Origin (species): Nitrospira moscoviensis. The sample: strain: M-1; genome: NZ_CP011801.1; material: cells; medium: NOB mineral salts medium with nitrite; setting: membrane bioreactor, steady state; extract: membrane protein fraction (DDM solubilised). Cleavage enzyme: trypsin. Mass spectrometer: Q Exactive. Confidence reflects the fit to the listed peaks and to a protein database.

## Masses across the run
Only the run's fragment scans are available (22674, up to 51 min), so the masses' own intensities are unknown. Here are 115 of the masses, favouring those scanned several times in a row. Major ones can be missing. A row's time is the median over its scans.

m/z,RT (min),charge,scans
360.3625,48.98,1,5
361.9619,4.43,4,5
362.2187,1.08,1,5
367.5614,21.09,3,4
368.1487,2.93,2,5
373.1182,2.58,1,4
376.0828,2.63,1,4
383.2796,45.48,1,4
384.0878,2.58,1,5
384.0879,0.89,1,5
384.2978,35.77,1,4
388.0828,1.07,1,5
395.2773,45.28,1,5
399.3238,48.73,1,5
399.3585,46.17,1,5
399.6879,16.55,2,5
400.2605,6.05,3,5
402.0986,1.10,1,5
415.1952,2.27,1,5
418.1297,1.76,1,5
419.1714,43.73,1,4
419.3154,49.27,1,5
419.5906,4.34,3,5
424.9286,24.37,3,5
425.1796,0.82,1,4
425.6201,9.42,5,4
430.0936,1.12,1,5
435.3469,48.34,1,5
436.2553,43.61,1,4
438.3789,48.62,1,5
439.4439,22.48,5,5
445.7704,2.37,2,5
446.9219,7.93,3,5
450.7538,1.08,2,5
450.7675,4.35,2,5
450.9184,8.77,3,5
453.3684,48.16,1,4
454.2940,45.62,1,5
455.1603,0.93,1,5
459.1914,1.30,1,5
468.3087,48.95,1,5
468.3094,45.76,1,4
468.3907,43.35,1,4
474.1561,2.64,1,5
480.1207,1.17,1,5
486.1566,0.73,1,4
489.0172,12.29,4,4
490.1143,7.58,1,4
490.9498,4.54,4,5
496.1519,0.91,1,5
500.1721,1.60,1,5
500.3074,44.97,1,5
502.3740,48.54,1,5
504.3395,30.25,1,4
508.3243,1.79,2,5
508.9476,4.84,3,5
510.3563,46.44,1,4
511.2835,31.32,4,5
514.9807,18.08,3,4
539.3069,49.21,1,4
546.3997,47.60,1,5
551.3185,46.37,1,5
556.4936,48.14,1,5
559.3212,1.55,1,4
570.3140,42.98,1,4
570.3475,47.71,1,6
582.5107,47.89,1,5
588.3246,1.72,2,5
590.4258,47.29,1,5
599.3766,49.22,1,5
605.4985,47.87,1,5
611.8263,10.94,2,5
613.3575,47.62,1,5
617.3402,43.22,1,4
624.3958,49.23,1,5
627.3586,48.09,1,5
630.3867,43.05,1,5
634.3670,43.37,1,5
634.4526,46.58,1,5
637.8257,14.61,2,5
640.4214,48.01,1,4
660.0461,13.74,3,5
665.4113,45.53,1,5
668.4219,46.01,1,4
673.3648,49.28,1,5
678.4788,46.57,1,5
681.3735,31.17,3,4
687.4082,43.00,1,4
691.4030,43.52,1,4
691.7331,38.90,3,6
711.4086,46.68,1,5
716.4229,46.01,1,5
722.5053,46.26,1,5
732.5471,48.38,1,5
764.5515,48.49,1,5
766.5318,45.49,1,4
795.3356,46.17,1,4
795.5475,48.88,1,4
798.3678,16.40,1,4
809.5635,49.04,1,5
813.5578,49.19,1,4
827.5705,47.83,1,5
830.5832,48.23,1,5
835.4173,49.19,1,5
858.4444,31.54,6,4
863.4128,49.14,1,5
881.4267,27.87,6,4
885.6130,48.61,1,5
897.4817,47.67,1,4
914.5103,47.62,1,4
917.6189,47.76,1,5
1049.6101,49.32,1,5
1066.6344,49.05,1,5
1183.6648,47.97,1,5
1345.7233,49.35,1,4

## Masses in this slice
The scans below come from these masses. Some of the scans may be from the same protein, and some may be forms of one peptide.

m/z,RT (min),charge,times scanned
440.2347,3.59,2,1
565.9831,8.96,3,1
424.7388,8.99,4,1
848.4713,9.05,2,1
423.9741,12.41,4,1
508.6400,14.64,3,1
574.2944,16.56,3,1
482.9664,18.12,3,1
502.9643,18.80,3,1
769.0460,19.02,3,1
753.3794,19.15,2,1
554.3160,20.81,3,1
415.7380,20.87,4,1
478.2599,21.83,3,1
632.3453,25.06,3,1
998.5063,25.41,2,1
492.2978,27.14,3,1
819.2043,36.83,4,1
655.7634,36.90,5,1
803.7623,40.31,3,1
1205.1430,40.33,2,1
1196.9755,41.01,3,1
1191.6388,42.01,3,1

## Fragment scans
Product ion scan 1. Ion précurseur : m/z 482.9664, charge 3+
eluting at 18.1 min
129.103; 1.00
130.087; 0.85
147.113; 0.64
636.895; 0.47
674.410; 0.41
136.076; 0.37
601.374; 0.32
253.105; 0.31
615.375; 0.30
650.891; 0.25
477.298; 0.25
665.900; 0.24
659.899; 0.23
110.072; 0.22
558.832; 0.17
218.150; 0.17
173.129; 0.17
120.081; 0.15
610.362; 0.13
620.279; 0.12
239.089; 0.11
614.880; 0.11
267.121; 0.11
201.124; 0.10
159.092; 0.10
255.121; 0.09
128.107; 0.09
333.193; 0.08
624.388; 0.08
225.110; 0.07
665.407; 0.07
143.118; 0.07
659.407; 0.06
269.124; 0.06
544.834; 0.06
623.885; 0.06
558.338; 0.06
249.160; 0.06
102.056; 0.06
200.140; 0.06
Rank 1: VTERVLVRYLAK, 0.99
Fragment ions:
147.113  y1
218.150  y2
623.885  y10++
674.410  y11++
201.124  b2
477.298  b8++
558.832  b9++
615.375  b10++
650.891  b11++
129.103  y1-H2O
130.087  y1-NH3
200.140  y2-H2O
614.880  y10-H2O++
665.407  y11-H2O++
665.900  y11-NH3++
173.129  a2
102.056  immonium E
136.076  immonium Y
624.388  y10++ 13C

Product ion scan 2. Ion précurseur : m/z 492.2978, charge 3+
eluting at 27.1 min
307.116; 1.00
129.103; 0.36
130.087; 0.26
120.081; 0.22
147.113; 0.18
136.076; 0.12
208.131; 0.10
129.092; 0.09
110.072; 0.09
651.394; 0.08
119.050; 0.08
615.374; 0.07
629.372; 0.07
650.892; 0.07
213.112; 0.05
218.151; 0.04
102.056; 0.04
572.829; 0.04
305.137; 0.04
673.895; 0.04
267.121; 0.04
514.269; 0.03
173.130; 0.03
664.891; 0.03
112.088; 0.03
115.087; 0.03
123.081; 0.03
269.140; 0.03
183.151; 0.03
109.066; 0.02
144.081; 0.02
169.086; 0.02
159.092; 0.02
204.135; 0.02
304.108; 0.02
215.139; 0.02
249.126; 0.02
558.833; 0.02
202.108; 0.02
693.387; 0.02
Rank 1: (fo)-VTERVLVRYLAK, 0.35
Fragment ions:
147.113  y1
218.151  y2
514.269  b4
572.829  b9++
629.372  b10++
664.891  b11++
129.103  y1-H2O
130.087  y1-NH3
615.374  y10-NH3++
102.056  immonium E
112.088  immonium R-NH3
136.076  immonium Y

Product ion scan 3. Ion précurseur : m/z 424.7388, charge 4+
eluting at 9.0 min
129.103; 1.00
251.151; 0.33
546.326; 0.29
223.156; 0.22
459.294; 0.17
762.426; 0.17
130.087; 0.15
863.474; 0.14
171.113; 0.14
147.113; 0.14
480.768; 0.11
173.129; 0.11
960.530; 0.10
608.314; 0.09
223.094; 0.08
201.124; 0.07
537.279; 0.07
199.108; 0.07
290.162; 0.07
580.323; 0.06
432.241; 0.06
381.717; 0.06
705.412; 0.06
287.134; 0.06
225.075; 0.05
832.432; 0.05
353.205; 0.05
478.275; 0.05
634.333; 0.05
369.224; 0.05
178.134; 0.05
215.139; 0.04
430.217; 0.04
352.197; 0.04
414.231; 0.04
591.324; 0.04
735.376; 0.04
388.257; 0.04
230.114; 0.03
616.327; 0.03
Rank 1: HLTQGAKPTGPSRFAK, 0.99
Fragment ions:
147.113  y1
705.412  y6
353.205  y6++
762.426  y7
381.717  y7++
863.474  y8
432.241  y8++
960.530  y9
480.768  y9++
251.151  b2
352.197  b3
537.279  b5
608.314  b6
129.103  y1-H2O
130.087  y1-NH3
201.124  y2-NH3
591.324  y5-NH3
223.156  a2
580.323  a6
171.113  PT-CO internal
199.108  PT internal
215.139  LT internal
230.114  TQ internal
287.134  TQG internal

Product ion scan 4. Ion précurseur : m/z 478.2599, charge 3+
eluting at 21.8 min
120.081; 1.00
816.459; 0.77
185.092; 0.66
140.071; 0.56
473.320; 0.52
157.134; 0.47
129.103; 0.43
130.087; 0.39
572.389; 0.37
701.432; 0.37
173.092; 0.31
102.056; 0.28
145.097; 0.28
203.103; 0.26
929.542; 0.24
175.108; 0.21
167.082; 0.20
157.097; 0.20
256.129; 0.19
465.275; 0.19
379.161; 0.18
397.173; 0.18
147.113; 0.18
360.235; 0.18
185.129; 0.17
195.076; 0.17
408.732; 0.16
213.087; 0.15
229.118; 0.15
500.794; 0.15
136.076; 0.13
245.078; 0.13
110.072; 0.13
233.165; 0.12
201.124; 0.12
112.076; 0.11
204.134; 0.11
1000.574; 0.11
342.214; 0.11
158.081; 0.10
Rank 1: ETTTALDEVLRGK, 0.99
Fragment ions:
147.113  y1
204.134  y2
360.235  y3
473.320  y4
572.389  y5
701.432  y6
816.459  y7
408.732  y7++
929.542  y8
465.275  y8++
1000.574  y9
500.794  y9++
129.103  y1-H2O
130.087  y1-NH3
342.214  y6-H2O++
213.087  b2-H2O
102.056  a1
203.103  a2
145.097  TA-CO internal
157.134  AL-CO internal
173.092  TA internal
185.129  AL internal
201.124  LD-CO internal
229.118  LD internal
245.078  DE internal

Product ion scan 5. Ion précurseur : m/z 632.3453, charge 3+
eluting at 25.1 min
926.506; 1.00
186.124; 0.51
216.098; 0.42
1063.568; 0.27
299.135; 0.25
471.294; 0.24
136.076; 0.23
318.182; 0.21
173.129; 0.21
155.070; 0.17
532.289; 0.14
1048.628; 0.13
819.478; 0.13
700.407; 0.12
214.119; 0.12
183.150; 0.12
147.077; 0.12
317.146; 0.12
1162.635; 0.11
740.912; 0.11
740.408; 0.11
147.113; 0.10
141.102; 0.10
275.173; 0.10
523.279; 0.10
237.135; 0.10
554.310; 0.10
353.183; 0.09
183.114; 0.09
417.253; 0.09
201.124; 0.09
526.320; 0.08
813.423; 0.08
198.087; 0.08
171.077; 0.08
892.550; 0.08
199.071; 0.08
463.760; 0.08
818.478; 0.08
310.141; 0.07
Rank 1: not identified

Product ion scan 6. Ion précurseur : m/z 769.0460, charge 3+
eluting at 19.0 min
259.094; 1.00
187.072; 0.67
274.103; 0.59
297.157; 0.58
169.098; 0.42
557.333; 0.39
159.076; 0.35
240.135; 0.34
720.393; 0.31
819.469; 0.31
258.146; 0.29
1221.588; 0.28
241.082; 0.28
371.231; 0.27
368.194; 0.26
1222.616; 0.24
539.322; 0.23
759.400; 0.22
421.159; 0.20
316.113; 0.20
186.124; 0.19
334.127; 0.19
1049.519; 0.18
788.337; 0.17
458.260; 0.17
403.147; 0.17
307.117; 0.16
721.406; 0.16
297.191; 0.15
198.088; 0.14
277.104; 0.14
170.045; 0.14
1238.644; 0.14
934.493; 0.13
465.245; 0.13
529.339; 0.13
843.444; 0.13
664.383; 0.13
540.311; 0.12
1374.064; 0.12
Rank 1: KELSVYVDDTAKPAPAQASGEE, 0.99
Fragment ions:
277.104  y2
334.127  y3
421.159  y4
788.337  y8
258.146  b2
371.231  b3
458.260  b4
557.333  b5
720.393  b6
819.469  b7
934.493  b8
1049.519  b9
759.400  b14++
843.444  b16++
259.094  y2-H2O
316.113  y3-H2O
403.147  y4-H2O
240.135  b2-H2O
539.322  b5-H2O
540.311  b5-NH3
529.339  a5
159.076  AS internal
169.098  PA internal
187.072  GE internal
274.103  SGE internal
297.157  PAQ internal
297.191  AKP internal
368.194  APAQ internal
465.245  PAPAQ internal

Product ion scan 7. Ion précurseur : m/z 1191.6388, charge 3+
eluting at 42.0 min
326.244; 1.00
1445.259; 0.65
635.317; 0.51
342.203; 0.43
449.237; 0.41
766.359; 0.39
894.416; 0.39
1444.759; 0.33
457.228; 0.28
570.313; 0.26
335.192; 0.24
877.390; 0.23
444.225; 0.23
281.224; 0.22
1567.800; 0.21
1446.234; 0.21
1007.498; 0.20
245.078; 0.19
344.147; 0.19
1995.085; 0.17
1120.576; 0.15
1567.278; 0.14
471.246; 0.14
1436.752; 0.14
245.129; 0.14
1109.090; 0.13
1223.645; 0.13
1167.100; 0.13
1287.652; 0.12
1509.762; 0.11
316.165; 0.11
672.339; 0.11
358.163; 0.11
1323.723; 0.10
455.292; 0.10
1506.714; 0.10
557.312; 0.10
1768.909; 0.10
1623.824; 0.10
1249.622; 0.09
Rank 1: VLLLDEPFAQ(deam)IDALTRGVIQEELIQMWNTSK with an M+1 precursor, 0.55; else VLLLDEPFAQIDALTRGVIQ(deam)EELIQMWNTSK with an M+1 precursor, 0.35
Fragment ions under the best match:
335.192  y3
449.237  y4
635.317  y5
766.359  y6
894.416  y7
1007.498  y8
1120.576  y9
1249.622  y10
1506.714  y12
1109.090  y19++
1287.652  y22++
1445.259  y25++
1509.762  y26++
1567.278  y27++
1623.824  y28++
326.244  b3
877.390  y7-NH3
1436.752  y25-NH3++
1223.645  b11-NH3
245.078  DE internal
245.129  PF internal
316.165  PFA internal
342.203  LLD internal
358.163  LDE internal
471.246  LLDE internal

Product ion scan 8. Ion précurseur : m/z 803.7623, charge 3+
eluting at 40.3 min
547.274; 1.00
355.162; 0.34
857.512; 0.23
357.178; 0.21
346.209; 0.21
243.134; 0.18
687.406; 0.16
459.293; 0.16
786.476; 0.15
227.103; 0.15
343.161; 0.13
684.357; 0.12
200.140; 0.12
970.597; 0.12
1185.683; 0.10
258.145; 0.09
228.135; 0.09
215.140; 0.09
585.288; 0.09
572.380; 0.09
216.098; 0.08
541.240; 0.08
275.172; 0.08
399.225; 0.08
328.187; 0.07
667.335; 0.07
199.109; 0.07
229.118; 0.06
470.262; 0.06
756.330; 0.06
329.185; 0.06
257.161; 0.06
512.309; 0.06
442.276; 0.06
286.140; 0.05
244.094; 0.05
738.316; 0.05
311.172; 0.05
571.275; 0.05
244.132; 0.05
Rank 1: LENIDVPEQWSQLAVDILAQK, 0.99
Fragment ions:
275.172  y2
346.209  y3
459.293  y4
572.380  y5
687.406  y6
786.476  y7
857.512  y8
970.597  y9
1185.683  y11
243.134  b2
357.178  b3
470.262  b4
585.288  b5
684.357  b6
257.161  y2-H2O
258.145  y2-NH3
667.335  b6-NH3
215.140  a2
329.185  a3
199.109  PE-CO internal
200.140  NI-CO internal
216.098  SQ internal
227.103  PE internal
228.135  NI internal
229.118  ID internal
244.094  EN internal
286.140  AVD internal
328.187  IDV internal
343.161  NID internal
355.162  PEQ internal
399.225  LAVD internal
541.240  PEQW internal
756.330  PEQWSQ internal

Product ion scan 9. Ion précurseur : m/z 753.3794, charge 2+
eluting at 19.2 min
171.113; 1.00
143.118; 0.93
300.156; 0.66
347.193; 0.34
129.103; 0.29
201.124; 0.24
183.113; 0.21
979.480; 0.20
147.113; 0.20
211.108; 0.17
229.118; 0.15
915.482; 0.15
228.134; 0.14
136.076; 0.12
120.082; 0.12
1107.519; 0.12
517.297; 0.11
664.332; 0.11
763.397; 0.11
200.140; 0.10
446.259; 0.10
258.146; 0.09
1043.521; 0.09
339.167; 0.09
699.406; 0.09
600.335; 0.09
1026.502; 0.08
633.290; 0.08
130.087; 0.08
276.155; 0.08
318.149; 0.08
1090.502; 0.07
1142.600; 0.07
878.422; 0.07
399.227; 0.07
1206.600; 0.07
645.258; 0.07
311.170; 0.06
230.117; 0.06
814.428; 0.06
Rank 1: AVEVQTDVM(ox)AVAEK, 0.99
Fragment ions:
147.113  y1
276.155  y2
347.193  y3
446.259  y4
517.297  y5
664.332  y6
763.397  y7
878.422  y8
979.480  y9
1107.519  y10
1206.600  y11
171.113  b2
300.156  b3
399.227  b4
129.103  y1-H2O
130.087  y1-NH3
258.146  y2-H2O
600.335  y6-CH4SO
699.406  y7-CH4SO
814.428  y8-CH4SO
915.482  y9-CH4SO
1090.502  y10-NH3
1142.600  y11-CH4SO
143.118  a2
200.140  VQ-CO internal
201.124  VE-CO internal
211.108  VE-H2O internal
228.134  VQ internal
229.118  VE internal
318.149  VM(ox)A internal

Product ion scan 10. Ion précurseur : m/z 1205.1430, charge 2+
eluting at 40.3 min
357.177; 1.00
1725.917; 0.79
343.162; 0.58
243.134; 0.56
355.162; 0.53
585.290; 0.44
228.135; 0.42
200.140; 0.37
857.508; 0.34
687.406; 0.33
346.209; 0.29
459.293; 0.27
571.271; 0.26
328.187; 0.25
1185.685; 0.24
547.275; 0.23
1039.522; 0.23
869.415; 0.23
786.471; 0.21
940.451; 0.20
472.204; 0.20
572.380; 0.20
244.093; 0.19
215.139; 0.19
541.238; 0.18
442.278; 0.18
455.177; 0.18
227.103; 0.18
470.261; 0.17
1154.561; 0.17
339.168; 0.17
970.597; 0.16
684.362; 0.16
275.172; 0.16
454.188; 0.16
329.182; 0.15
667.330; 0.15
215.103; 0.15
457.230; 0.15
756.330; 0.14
Same neutral mass as scan 8, in a different charge state and at about the same time. The peaks in common include scan 8's y3, y4, y5, y6, y7, y8, y9 and y11.
Rank 1: LENIDVPEQWSQLAVDILAQK, 0.99
Fragment ions:
275.172  y2
346.209  y3
459.293  y4
572.380  y5
687.406  y6
786.471  y7
857.508  y8
970.597  y9
1185.685  y11
1725.917  y15
243.134  b2
357.177  b3
470.261  b4
585.290  b5
684.362  b6
339.168  b3-H2O
667.330  b6-NH3
215.139  a2
329.182  a3
200.140  NI-CO internal
215.103  DV internal
227.103  PE internal
228.135  NI internal
244.093  EN internal
328.187  IDV internal
343.162  NID internal
355.162  PEQ internal
472.204  ENID internal
541.238  PEQW internal
756.330  PEQWSQ internal

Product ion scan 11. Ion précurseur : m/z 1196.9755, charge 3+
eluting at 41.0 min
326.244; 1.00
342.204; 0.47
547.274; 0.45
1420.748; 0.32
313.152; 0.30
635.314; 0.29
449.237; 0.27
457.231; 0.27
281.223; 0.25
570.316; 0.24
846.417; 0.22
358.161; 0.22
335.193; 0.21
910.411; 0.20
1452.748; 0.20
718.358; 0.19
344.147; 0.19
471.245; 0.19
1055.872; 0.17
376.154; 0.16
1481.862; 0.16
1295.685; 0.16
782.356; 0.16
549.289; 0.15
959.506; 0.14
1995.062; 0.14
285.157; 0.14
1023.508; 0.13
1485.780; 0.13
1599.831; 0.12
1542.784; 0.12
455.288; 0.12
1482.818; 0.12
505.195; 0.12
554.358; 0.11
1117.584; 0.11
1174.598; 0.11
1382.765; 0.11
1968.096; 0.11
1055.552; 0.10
Rank 1: VLLLDEPFAQIDALTRGVIQEELIQM(ox)WNTSK with an M+2 precursor, 0.90
Fragment ions:
335.193  y3
449.237  y4
635.314  y5
782.356  y6
910.411  y7
1023.508  y8
1174.598  y20++
1452.748  y25++
326.244  b3
554.358  b5
718.358  y6-CH4SO
846.417  y7-CH4SO
1420.748  y25-CH4SO++
342.204  LLD internal
358.161  LDE internal
455.288  LLLD internal
471.245  LLDE internal

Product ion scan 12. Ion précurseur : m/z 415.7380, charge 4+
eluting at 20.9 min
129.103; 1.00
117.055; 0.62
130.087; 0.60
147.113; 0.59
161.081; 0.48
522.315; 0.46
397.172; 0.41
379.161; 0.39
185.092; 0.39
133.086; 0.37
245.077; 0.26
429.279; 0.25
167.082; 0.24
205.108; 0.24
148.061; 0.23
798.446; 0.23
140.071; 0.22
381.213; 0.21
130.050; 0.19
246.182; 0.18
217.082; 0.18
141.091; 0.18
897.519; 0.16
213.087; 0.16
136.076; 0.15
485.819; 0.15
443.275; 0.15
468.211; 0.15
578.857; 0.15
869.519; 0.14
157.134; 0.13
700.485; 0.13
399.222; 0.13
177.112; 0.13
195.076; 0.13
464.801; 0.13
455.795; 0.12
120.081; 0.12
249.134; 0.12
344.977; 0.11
Compared with scan 4, this peptide measures about 227.17 Da heavier. Recurring here: that scan's y1. Moved by the same mass, divided by the ion's charge: that scan's y4 to 700.485 (y6 here), y7++ to 522.315 (y9++ here), y8++ to 578.857 (y10++ here).
Rank 1: ETTTALDEVLRGKVK, 0.90
Fragment ions:
147.113  y1
246.182  y2
700.485  y6
464.801  y8++
522.315  y9++
578.857  y10++
129.103  y1-H2O
130.087  y1-NH3
455.795  y8-H2O++
213.087  b2-H2O

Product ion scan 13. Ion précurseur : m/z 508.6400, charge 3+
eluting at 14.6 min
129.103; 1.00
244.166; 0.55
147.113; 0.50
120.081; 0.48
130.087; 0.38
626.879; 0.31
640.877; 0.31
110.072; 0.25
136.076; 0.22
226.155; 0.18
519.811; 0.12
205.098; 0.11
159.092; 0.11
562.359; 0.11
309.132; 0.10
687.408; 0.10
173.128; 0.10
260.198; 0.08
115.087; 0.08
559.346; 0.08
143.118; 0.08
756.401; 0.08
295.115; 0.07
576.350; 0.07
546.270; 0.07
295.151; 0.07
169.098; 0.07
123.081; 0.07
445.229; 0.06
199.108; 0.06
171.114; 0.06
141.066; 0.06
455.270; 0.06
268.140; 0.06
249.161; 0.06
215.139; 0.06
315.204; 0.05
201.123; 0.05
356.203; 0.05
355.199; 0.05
Rank 1: QRVGLARAVSIEPK, 0.90
Fragment ions:
147.113  y1
244.166  y2
519.811  b10++
576.350  b11++
640.877  b12++
129.103  y1-H2O
130.087  y1-NH3
226.155  y2-H2O
355.199  y3-H2O
268.140  b2-NH3

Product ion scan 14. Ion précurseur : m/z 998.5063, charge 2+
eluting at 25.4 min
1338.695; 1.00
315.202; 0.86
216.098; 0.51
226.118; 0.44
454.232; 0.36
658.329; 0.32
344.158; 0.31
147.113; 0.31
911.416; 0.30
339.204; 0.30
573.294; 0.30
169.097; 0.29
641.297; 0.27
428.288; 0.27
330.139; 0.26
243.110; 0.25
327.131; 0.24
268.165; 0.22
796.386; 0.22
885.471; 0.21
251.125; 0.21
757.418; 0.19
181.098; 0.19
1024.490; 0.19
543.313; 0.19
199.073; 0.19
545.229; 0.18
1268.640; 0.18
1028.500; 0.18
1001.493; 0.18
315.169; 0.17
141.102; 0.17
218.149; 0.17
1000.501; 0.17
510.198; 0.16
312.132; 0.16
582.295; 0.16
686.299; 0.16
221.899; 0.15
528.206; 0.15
Rank 1: TNQSNLPQIDQVDDLPAK, 0.99
Fragment ions:
147.113  y1
218.149  y2
315.202  y3
428.288  y4
543.313  y5
658.329  y6
757.418  y7
885.471  y8
1000.501  y9
1338.695  y12
216.098  b2
344.158  b3
545.229  b5
199.073  b2-NH3
327.131  b3-NH3
528.206  b5-NH3
641.297  b6-NH3
141.102  PA-CO internal
169.097  PA internal
226.118  PQ internal
243.110  NQ internal
312.132  NQS-H2O internal
315.169  SNL internal
330.139  NQS internal
339.204  LPQ internal
454.232  PQID internal

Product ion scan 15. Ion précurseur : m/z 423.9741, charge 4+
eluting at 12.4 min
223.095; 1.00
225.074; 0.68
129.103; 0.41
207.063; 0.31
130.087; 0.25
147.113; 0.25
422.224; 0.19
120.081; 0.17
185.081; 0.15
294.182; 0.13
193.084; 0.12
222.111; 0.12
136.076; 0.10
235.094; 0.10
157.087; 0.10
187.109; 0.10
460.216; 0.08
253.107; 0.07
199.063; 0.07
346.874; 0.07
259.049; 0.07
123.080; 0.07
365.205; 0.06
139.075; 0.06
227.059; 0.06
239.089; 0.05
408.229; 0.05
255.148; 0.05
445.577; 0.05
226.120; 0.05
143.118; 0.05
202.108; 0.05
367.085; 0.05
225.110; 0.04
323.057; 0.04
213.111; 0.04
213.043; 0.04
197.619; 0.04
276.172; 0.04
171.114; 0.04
Rank 1: RSSEIRNPDGSTVFK, 0.90
Fragment ions:
147.113  y1
294.182  y2
460.216  b4
365.205  b6++
422.224  b7++
129.103  y1-H2O
130.087  y1-NH3
276.172  y2-H2O
157.087  b3-H2O++
120.081  immonium F

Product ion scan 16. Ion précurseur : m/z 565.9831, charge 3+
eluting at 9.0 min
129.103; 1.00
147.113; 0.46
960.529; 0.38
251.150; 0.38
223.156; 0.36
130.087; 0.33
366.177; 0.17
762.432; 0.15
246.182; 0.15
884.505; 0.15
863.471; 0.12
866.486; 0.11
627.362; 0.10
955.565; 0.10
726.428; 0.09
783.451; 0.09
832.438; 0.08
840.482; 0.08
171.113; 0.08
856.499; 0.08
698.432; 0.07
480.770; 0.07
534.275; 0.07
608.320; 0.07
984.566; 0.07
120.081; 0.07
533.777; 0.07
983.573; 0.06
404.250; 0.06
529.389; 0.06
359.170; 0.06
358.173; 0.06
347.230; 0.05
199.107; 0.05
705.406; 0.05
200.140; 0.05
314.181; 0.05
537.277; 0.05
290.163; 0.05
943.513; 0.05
The same neutral mass as scan 3, in a different charge state and at about the same time. Shared peaks include that scan's b5, b6, y1, y6, y7, y8, y9 and y9++.
Rank 1: HLTQGAKPTGPSRFAK, 0.99
Fragment ions:
147.113  y1
705.406  y6
762.432  y7
863.471  y8
960.529  y9
480.770  y9++
251.150  b2
537.277  b5
608.320  b6
129.103  y1-H2O
130.087  y1-NH3
200.140  y2-H2O
943.513  y9-NH3
223.156  a2
171.113  PT-CO internal
199.107  PT internal
358.173  TQGA internal
120.081  immonium F

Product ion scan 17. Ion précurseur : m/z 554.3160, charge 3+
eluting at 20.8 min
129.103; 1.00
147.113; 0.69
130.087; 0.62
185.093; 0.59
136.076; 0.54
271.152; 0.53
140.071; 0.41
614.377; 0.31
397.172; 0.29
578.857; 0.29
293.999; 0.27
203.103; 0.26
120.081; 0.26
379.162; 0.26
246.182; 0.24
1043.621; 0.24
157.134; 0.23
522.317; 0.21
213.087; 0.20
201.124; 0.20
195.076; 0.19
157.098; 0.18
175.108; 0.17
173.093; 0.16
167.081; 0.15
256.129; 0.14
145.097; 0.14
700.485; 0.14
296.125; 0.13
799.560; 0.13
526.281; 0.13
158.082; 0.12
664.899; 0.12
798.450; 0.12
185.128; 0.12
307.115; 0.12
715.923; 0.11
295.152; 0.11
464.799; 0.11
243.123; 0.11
Rank 1: ETTTALDEVLRGKVK with an M+1 precursor, 0.99
Fragment ions:
147.113  y1
246.182  y2
700.485  y6
799.560  y7
464.799  y8++
1043.621  y9
522.317  y9++
578.857  y10++
614.377  y11++
664.899  y12++
129.103  y1-H2O
130.087  y1-NH3
213.087  b2-H2O
203.103  a2

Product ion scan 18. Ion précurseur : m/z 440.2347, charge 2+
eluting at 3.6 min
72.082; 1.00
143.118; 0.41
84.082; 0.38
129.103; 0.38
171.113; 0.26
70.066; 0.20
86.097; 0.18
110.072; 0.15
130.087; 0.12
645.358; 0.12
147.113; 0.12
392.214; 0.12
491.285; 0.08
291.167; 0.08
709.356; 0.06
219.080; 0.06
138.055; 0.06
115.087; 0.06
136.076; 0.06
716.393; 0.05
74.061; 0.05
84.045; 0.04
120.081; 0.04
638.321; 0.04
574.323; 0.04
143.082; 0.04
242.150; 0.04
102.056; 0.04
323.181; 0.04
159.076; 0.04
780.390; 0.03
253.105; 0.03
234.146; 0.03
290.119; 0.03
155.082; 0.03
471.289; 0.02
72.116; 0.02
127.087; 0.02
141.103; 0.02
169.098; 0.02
Rank 1: VAAM(ox)VTGSK, 0.99
Fragment ions:
147.113  y1
234.146  y2
291.167  y3
392.214  y4
491.285  y5
638.321  y6
709.356  y7
780.390  y8
171.113  b2
242.150  b3
129.103  y1-H2O
130.087  y1-NH3
574.323  y6-CH4SO
645.358  y7-CH4SO
716.393  y8-CH4SO
143.118  a2
115.087  AA-CO internal
143.082  AA internal
159.076  TG internal
219.080  AM(ox) internal
290.119  AAM(ox) internal
72.082  immonium V
74.061  immonium T
84.082  immonium K-NH3

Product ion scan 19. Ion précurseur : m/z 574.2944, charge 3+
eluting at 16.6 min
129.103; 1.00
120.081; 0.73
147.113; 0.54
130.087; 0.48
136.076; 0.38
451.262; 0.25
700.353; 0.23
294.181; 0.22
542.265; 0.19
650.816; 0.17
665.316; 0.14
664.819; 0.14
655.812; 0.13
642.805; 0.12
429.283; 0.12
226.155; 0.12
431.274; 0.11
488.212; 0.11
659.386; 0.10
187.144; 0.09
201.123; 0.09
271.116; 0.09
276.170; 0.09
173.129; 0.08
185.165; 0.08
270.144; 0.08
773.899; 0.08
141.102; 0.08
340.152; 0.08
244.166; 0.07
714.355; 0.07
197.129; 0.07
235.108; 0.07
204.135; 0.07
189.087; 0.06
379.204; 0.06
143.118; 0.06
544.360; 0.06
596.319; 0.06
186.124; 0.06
Rank 1: (fo)-RSSEIRNPDGSTVFK, 0.35
Fragment ions:
147.113  y1
294.181  y2
197.129  y3++
488.212  b4
379.204  b6++
542.265  b9++
664.819  b12++
714.355  b13++
129.103  y1-H2O
130.087  y1-NH3
276.170  y2-H2O
655.812  b12-H2O++
173.129  TV-CO internal
189.087  ST internal
201.123  TV internal
120.081  immonium F
665.316  b12++ 13C

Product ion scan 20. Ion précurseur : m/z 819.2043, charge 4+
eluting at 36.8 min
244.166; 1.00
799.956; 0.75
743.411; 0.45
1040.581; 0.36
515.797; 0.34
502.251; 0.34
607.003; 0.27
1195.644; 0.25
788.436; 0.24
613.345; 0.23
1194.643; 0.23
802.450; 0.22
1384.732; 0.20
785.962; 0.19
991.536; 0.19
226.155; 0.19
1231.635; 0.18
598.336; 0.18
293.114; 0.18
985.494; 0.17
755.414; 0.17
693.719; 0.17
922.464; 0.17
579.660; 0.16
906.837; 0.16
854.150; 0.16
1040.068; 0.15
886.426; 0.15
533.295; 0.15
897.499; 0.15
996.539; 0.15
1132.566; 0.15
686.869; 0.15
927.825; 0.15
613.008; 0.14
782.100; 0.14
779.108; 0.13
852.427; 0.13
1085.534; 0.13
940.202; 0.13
Rank 1: LTRRFQLDEGVGLLHTLEPSVIYEYVPK with an M+1 precursor, 0.90
Fragment ions:
244.166  y2
1194.643  y10
515.797  b8++
686.869  b12++
743.411  b13++
799.956  b14++
613.008  b16+++
1040.068  b18++
693.719  b18+++
226.155  y2-H2O
613.345  b16+++ 13C
1195.644  y10 13C

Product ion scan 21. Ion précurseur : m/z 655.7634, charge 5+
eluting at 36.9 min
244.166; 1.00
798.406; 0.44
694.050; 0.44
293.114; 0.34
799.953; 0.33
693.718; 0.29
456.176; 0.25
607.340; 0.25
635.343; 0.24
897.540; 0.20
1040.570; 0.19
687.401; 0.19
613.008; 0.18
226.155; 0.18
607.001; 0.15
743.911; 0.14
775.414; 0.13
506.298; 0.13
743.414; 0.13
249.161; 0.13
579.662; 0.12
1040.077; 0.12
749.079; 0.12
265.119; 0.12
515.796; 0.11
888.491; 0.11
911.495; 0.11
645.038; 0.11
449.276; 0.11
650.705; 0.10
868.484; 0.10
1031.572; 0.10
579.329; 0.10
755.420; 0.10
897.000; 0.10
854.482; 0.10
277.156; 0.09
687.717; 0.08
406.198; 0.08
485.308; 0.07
Rank 1: LTRRFQLDEGVGLLHTLEPSVIYEYVPK with an M+2 precursor, 0.90
Fragment ions:
244.166  y2
506.298  y4
635.343  y5
798.406  y6
911.495  y7
515.796  b8++
743.414  b13++
799.953  b14++
868.484  b15++
579.329  b15+++
613.008  b16+++
650.705  b17+++
1040.077  b18++
693.718  b18+++
226.155  y2-H2O
897.540  b7-H2O
449.276  b7-H2O++
1031.572  b18-NH3++
249.161  IY-CO internal
265.119  YE-CO internal
277.156  IY internal
293.114  YE internal
406.198  IYE internal
456.176  YEY internal
579.662  b15+++ 13C
694.050  b18+++ 13C
743.911  b13++ 13C
1040.570  b18++ 13C

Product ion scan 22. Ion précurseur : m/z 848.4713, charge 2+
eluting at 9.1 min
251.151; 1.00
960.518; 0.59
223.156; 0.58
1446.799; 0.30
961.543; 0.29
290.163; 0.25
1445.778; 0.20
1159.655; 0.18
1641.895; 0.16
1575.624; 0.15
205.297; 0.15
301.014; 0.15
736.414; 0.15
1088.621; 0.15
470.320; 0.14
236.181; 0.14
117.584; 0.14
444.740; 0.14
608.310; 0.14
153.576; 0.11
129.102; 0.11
The same neutral mass as scan 16, at another charge and at about the same time. Recurring here: that scan's b2, b6 and y9.
Rank 1: HLTQGAKPTGPSRFAK, 0.90
Fragment ions:
960.518  y9
1088.621  y10
1159.655  y11
1445.778  y14
251.151  b2
608.310  b6
736.414  b7
129.102  y1-H2O
223.156  a2

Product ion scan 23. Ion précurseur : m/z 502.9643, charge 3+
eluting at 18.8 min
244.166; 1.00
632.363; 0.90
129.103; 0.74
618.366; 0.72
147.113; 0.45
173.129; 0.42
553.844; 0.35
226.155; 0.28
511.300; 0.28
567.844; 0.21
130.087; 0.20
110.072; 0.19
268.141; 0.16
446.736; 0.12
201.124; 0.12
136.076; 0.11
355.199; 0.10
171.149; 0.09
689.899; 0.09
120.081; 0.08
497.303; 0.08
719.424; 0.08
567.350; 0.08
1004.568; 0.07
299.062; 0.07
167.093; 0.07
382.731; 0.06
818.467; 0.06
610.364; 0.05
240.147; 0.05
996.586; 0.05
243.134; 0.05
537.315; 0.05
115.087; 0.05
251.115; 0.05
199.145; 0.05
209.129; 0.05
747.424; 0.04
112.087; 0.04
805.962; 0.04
Against scan 13, the neutral mass is about 17.03 Da lighter. Recurring here: scan 13's y1 and y2. Moved by the same mass, divided by the ion's charge: that scan's b10++ to 511.300, b11++ to 567.844, b12++ to 632.363.
Rank 1: (pyro)-QRVGLARAVSIEPK, 0.99
Fragment ions:
147.113  y1
244.166  y2
268.141  b2
537.315  b5
382.731  b7++
511.300  b10++
567.844  b11++
632.363  b12++
129.103  y1-H2O
130.087  y1-NH3
226.155  y2-H2O
355.199  y3-H2O
251.115  b2-NH3
747.424  b7-NH3
818.467  b8-NH3
1004.568  b10-NH3
240.147  a2
173.129  SI-CO internal
201.124  SI internal
243.134  IE internal
112.087  immonium R-NH3

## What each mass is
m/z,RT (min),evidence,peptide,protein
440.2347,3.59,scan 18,VAAM(ox)VTGSK,nrdJ
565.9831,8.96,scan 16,HLTQGAKPTGPSRFAK,rpoZ
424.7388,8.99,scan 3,HLTQGAKPTGPSRFAK,rpoZ
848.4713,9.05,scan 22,HLTQGAKPTGPSRFAK,rpoZ
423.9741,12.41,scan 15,RSSEIRNPDGSTVFK,nrdJ
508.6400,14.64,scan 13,QRVGLARAVSIEPK,"ABC transporter, ATP-binding protein NrtD (A0A0K2G9Q5)"
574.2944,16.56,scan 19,(fo)-RSSEIRNPDGSTVFK (only a guess),"nrdJ, if the peptide is right"
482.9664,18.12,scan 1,VTERVLVRYLAK,nrdJ
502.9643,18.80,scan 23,(pyro)-QRVGLARAVSIEPK,"ABC transporter, ATP-binding protein NrtD (A0A0K2G9Q5)"
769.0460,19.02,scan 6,KELSVYVDDTAKPAPAQASGEE,rpoZ
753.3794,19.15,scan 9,AVEVQTDVM(ox)AVAEK,nrdJ
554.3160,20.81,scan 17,ETTTALDEVLRGKVK with an M+1 precursor,rpoZ
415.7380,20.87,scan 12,ETTTALDEVLRGKVK,rpoZ
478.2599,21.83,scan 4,ETTTALDEVLRGK,rpoZ
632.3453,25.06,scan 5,no label,-
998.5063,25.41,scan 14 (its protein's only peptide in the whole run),TNQSNLPQIDQVDDLPAK,LPS-assembly protein LptD (A0A0K2GA99) (rests on one peptide)
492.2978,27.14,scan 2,(fo)-VTERVLVRYLAK (only a guess),"nrdJ, if the peptide is right"
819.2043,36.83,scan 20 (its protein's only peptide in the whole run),LTRRFQLDEGVGLLHTLEPSVIYEYVPK with an M+1 precursor,LPS-assembly protein LptD (A0A0K2GA99) (rests on one peptide)
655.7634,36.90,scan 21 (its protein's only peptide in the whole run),LTRRFQLDEGVGLLHTLEPSVIYEYVPK with an M+2 precursor,LPS-assembly protein LptD (A0A0K2GA99) (rests on one peptide)
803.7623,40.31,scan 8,LENIDVPEQWSQLAVDILAQK,nrdJ
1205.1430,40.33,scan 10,LENIDVPEQWSQLAVDILAQK,nrdJ
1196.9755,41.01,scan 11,VLLLDEPFAQIDALTRGVIQEELIQM(ox)WNTSK with an M+2 precursor,"ABC transporter, ATP-binding protein NrtD (A0A0K2G9Q5)"
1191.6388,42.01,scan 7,VLLLDEPFAQ(deam)IDALTRGVIQEELIQMWNTSK with an M+1 precursor (uncertain),"ABC transporter, ATP-binding protein NrtD (A0A0K2G9Q5)"

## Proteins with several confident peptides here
- Scans 1, 8, 9, 10, 15 and 18: 5 peptides of Vitamin B12-dependent ribonucleotide reductase (nrdJ, A0A0K2GCN6). These scans cover residues 23-58, 288-296 and 917-942 of its 1176 residues. Scans 2 and 19 may belong here too.
- Scans 3, 4, 6, 12, 16, 17 and 22: 4 peptides of DNA-directed RNA polymerase subunit omega (rpoZ, A0A0K2GC18). These scans cover residues 32-62 and 100-121 of its 121 residues.
- Scans 7, 11, 13 and 23: 2 peptides of ABC transporter, ATP-binding protein NrtD (NITMOv2_1273, A0A0K2G9Q5). These scans cover residues 145-189 of its 280 residues.
- Scans 14, 20 and 21: 2 peptides of LPS-assembly protein LptD (NITMOv2_1443, A0A0K2GA99). These scans cover residues 474-519 of its 813 residues.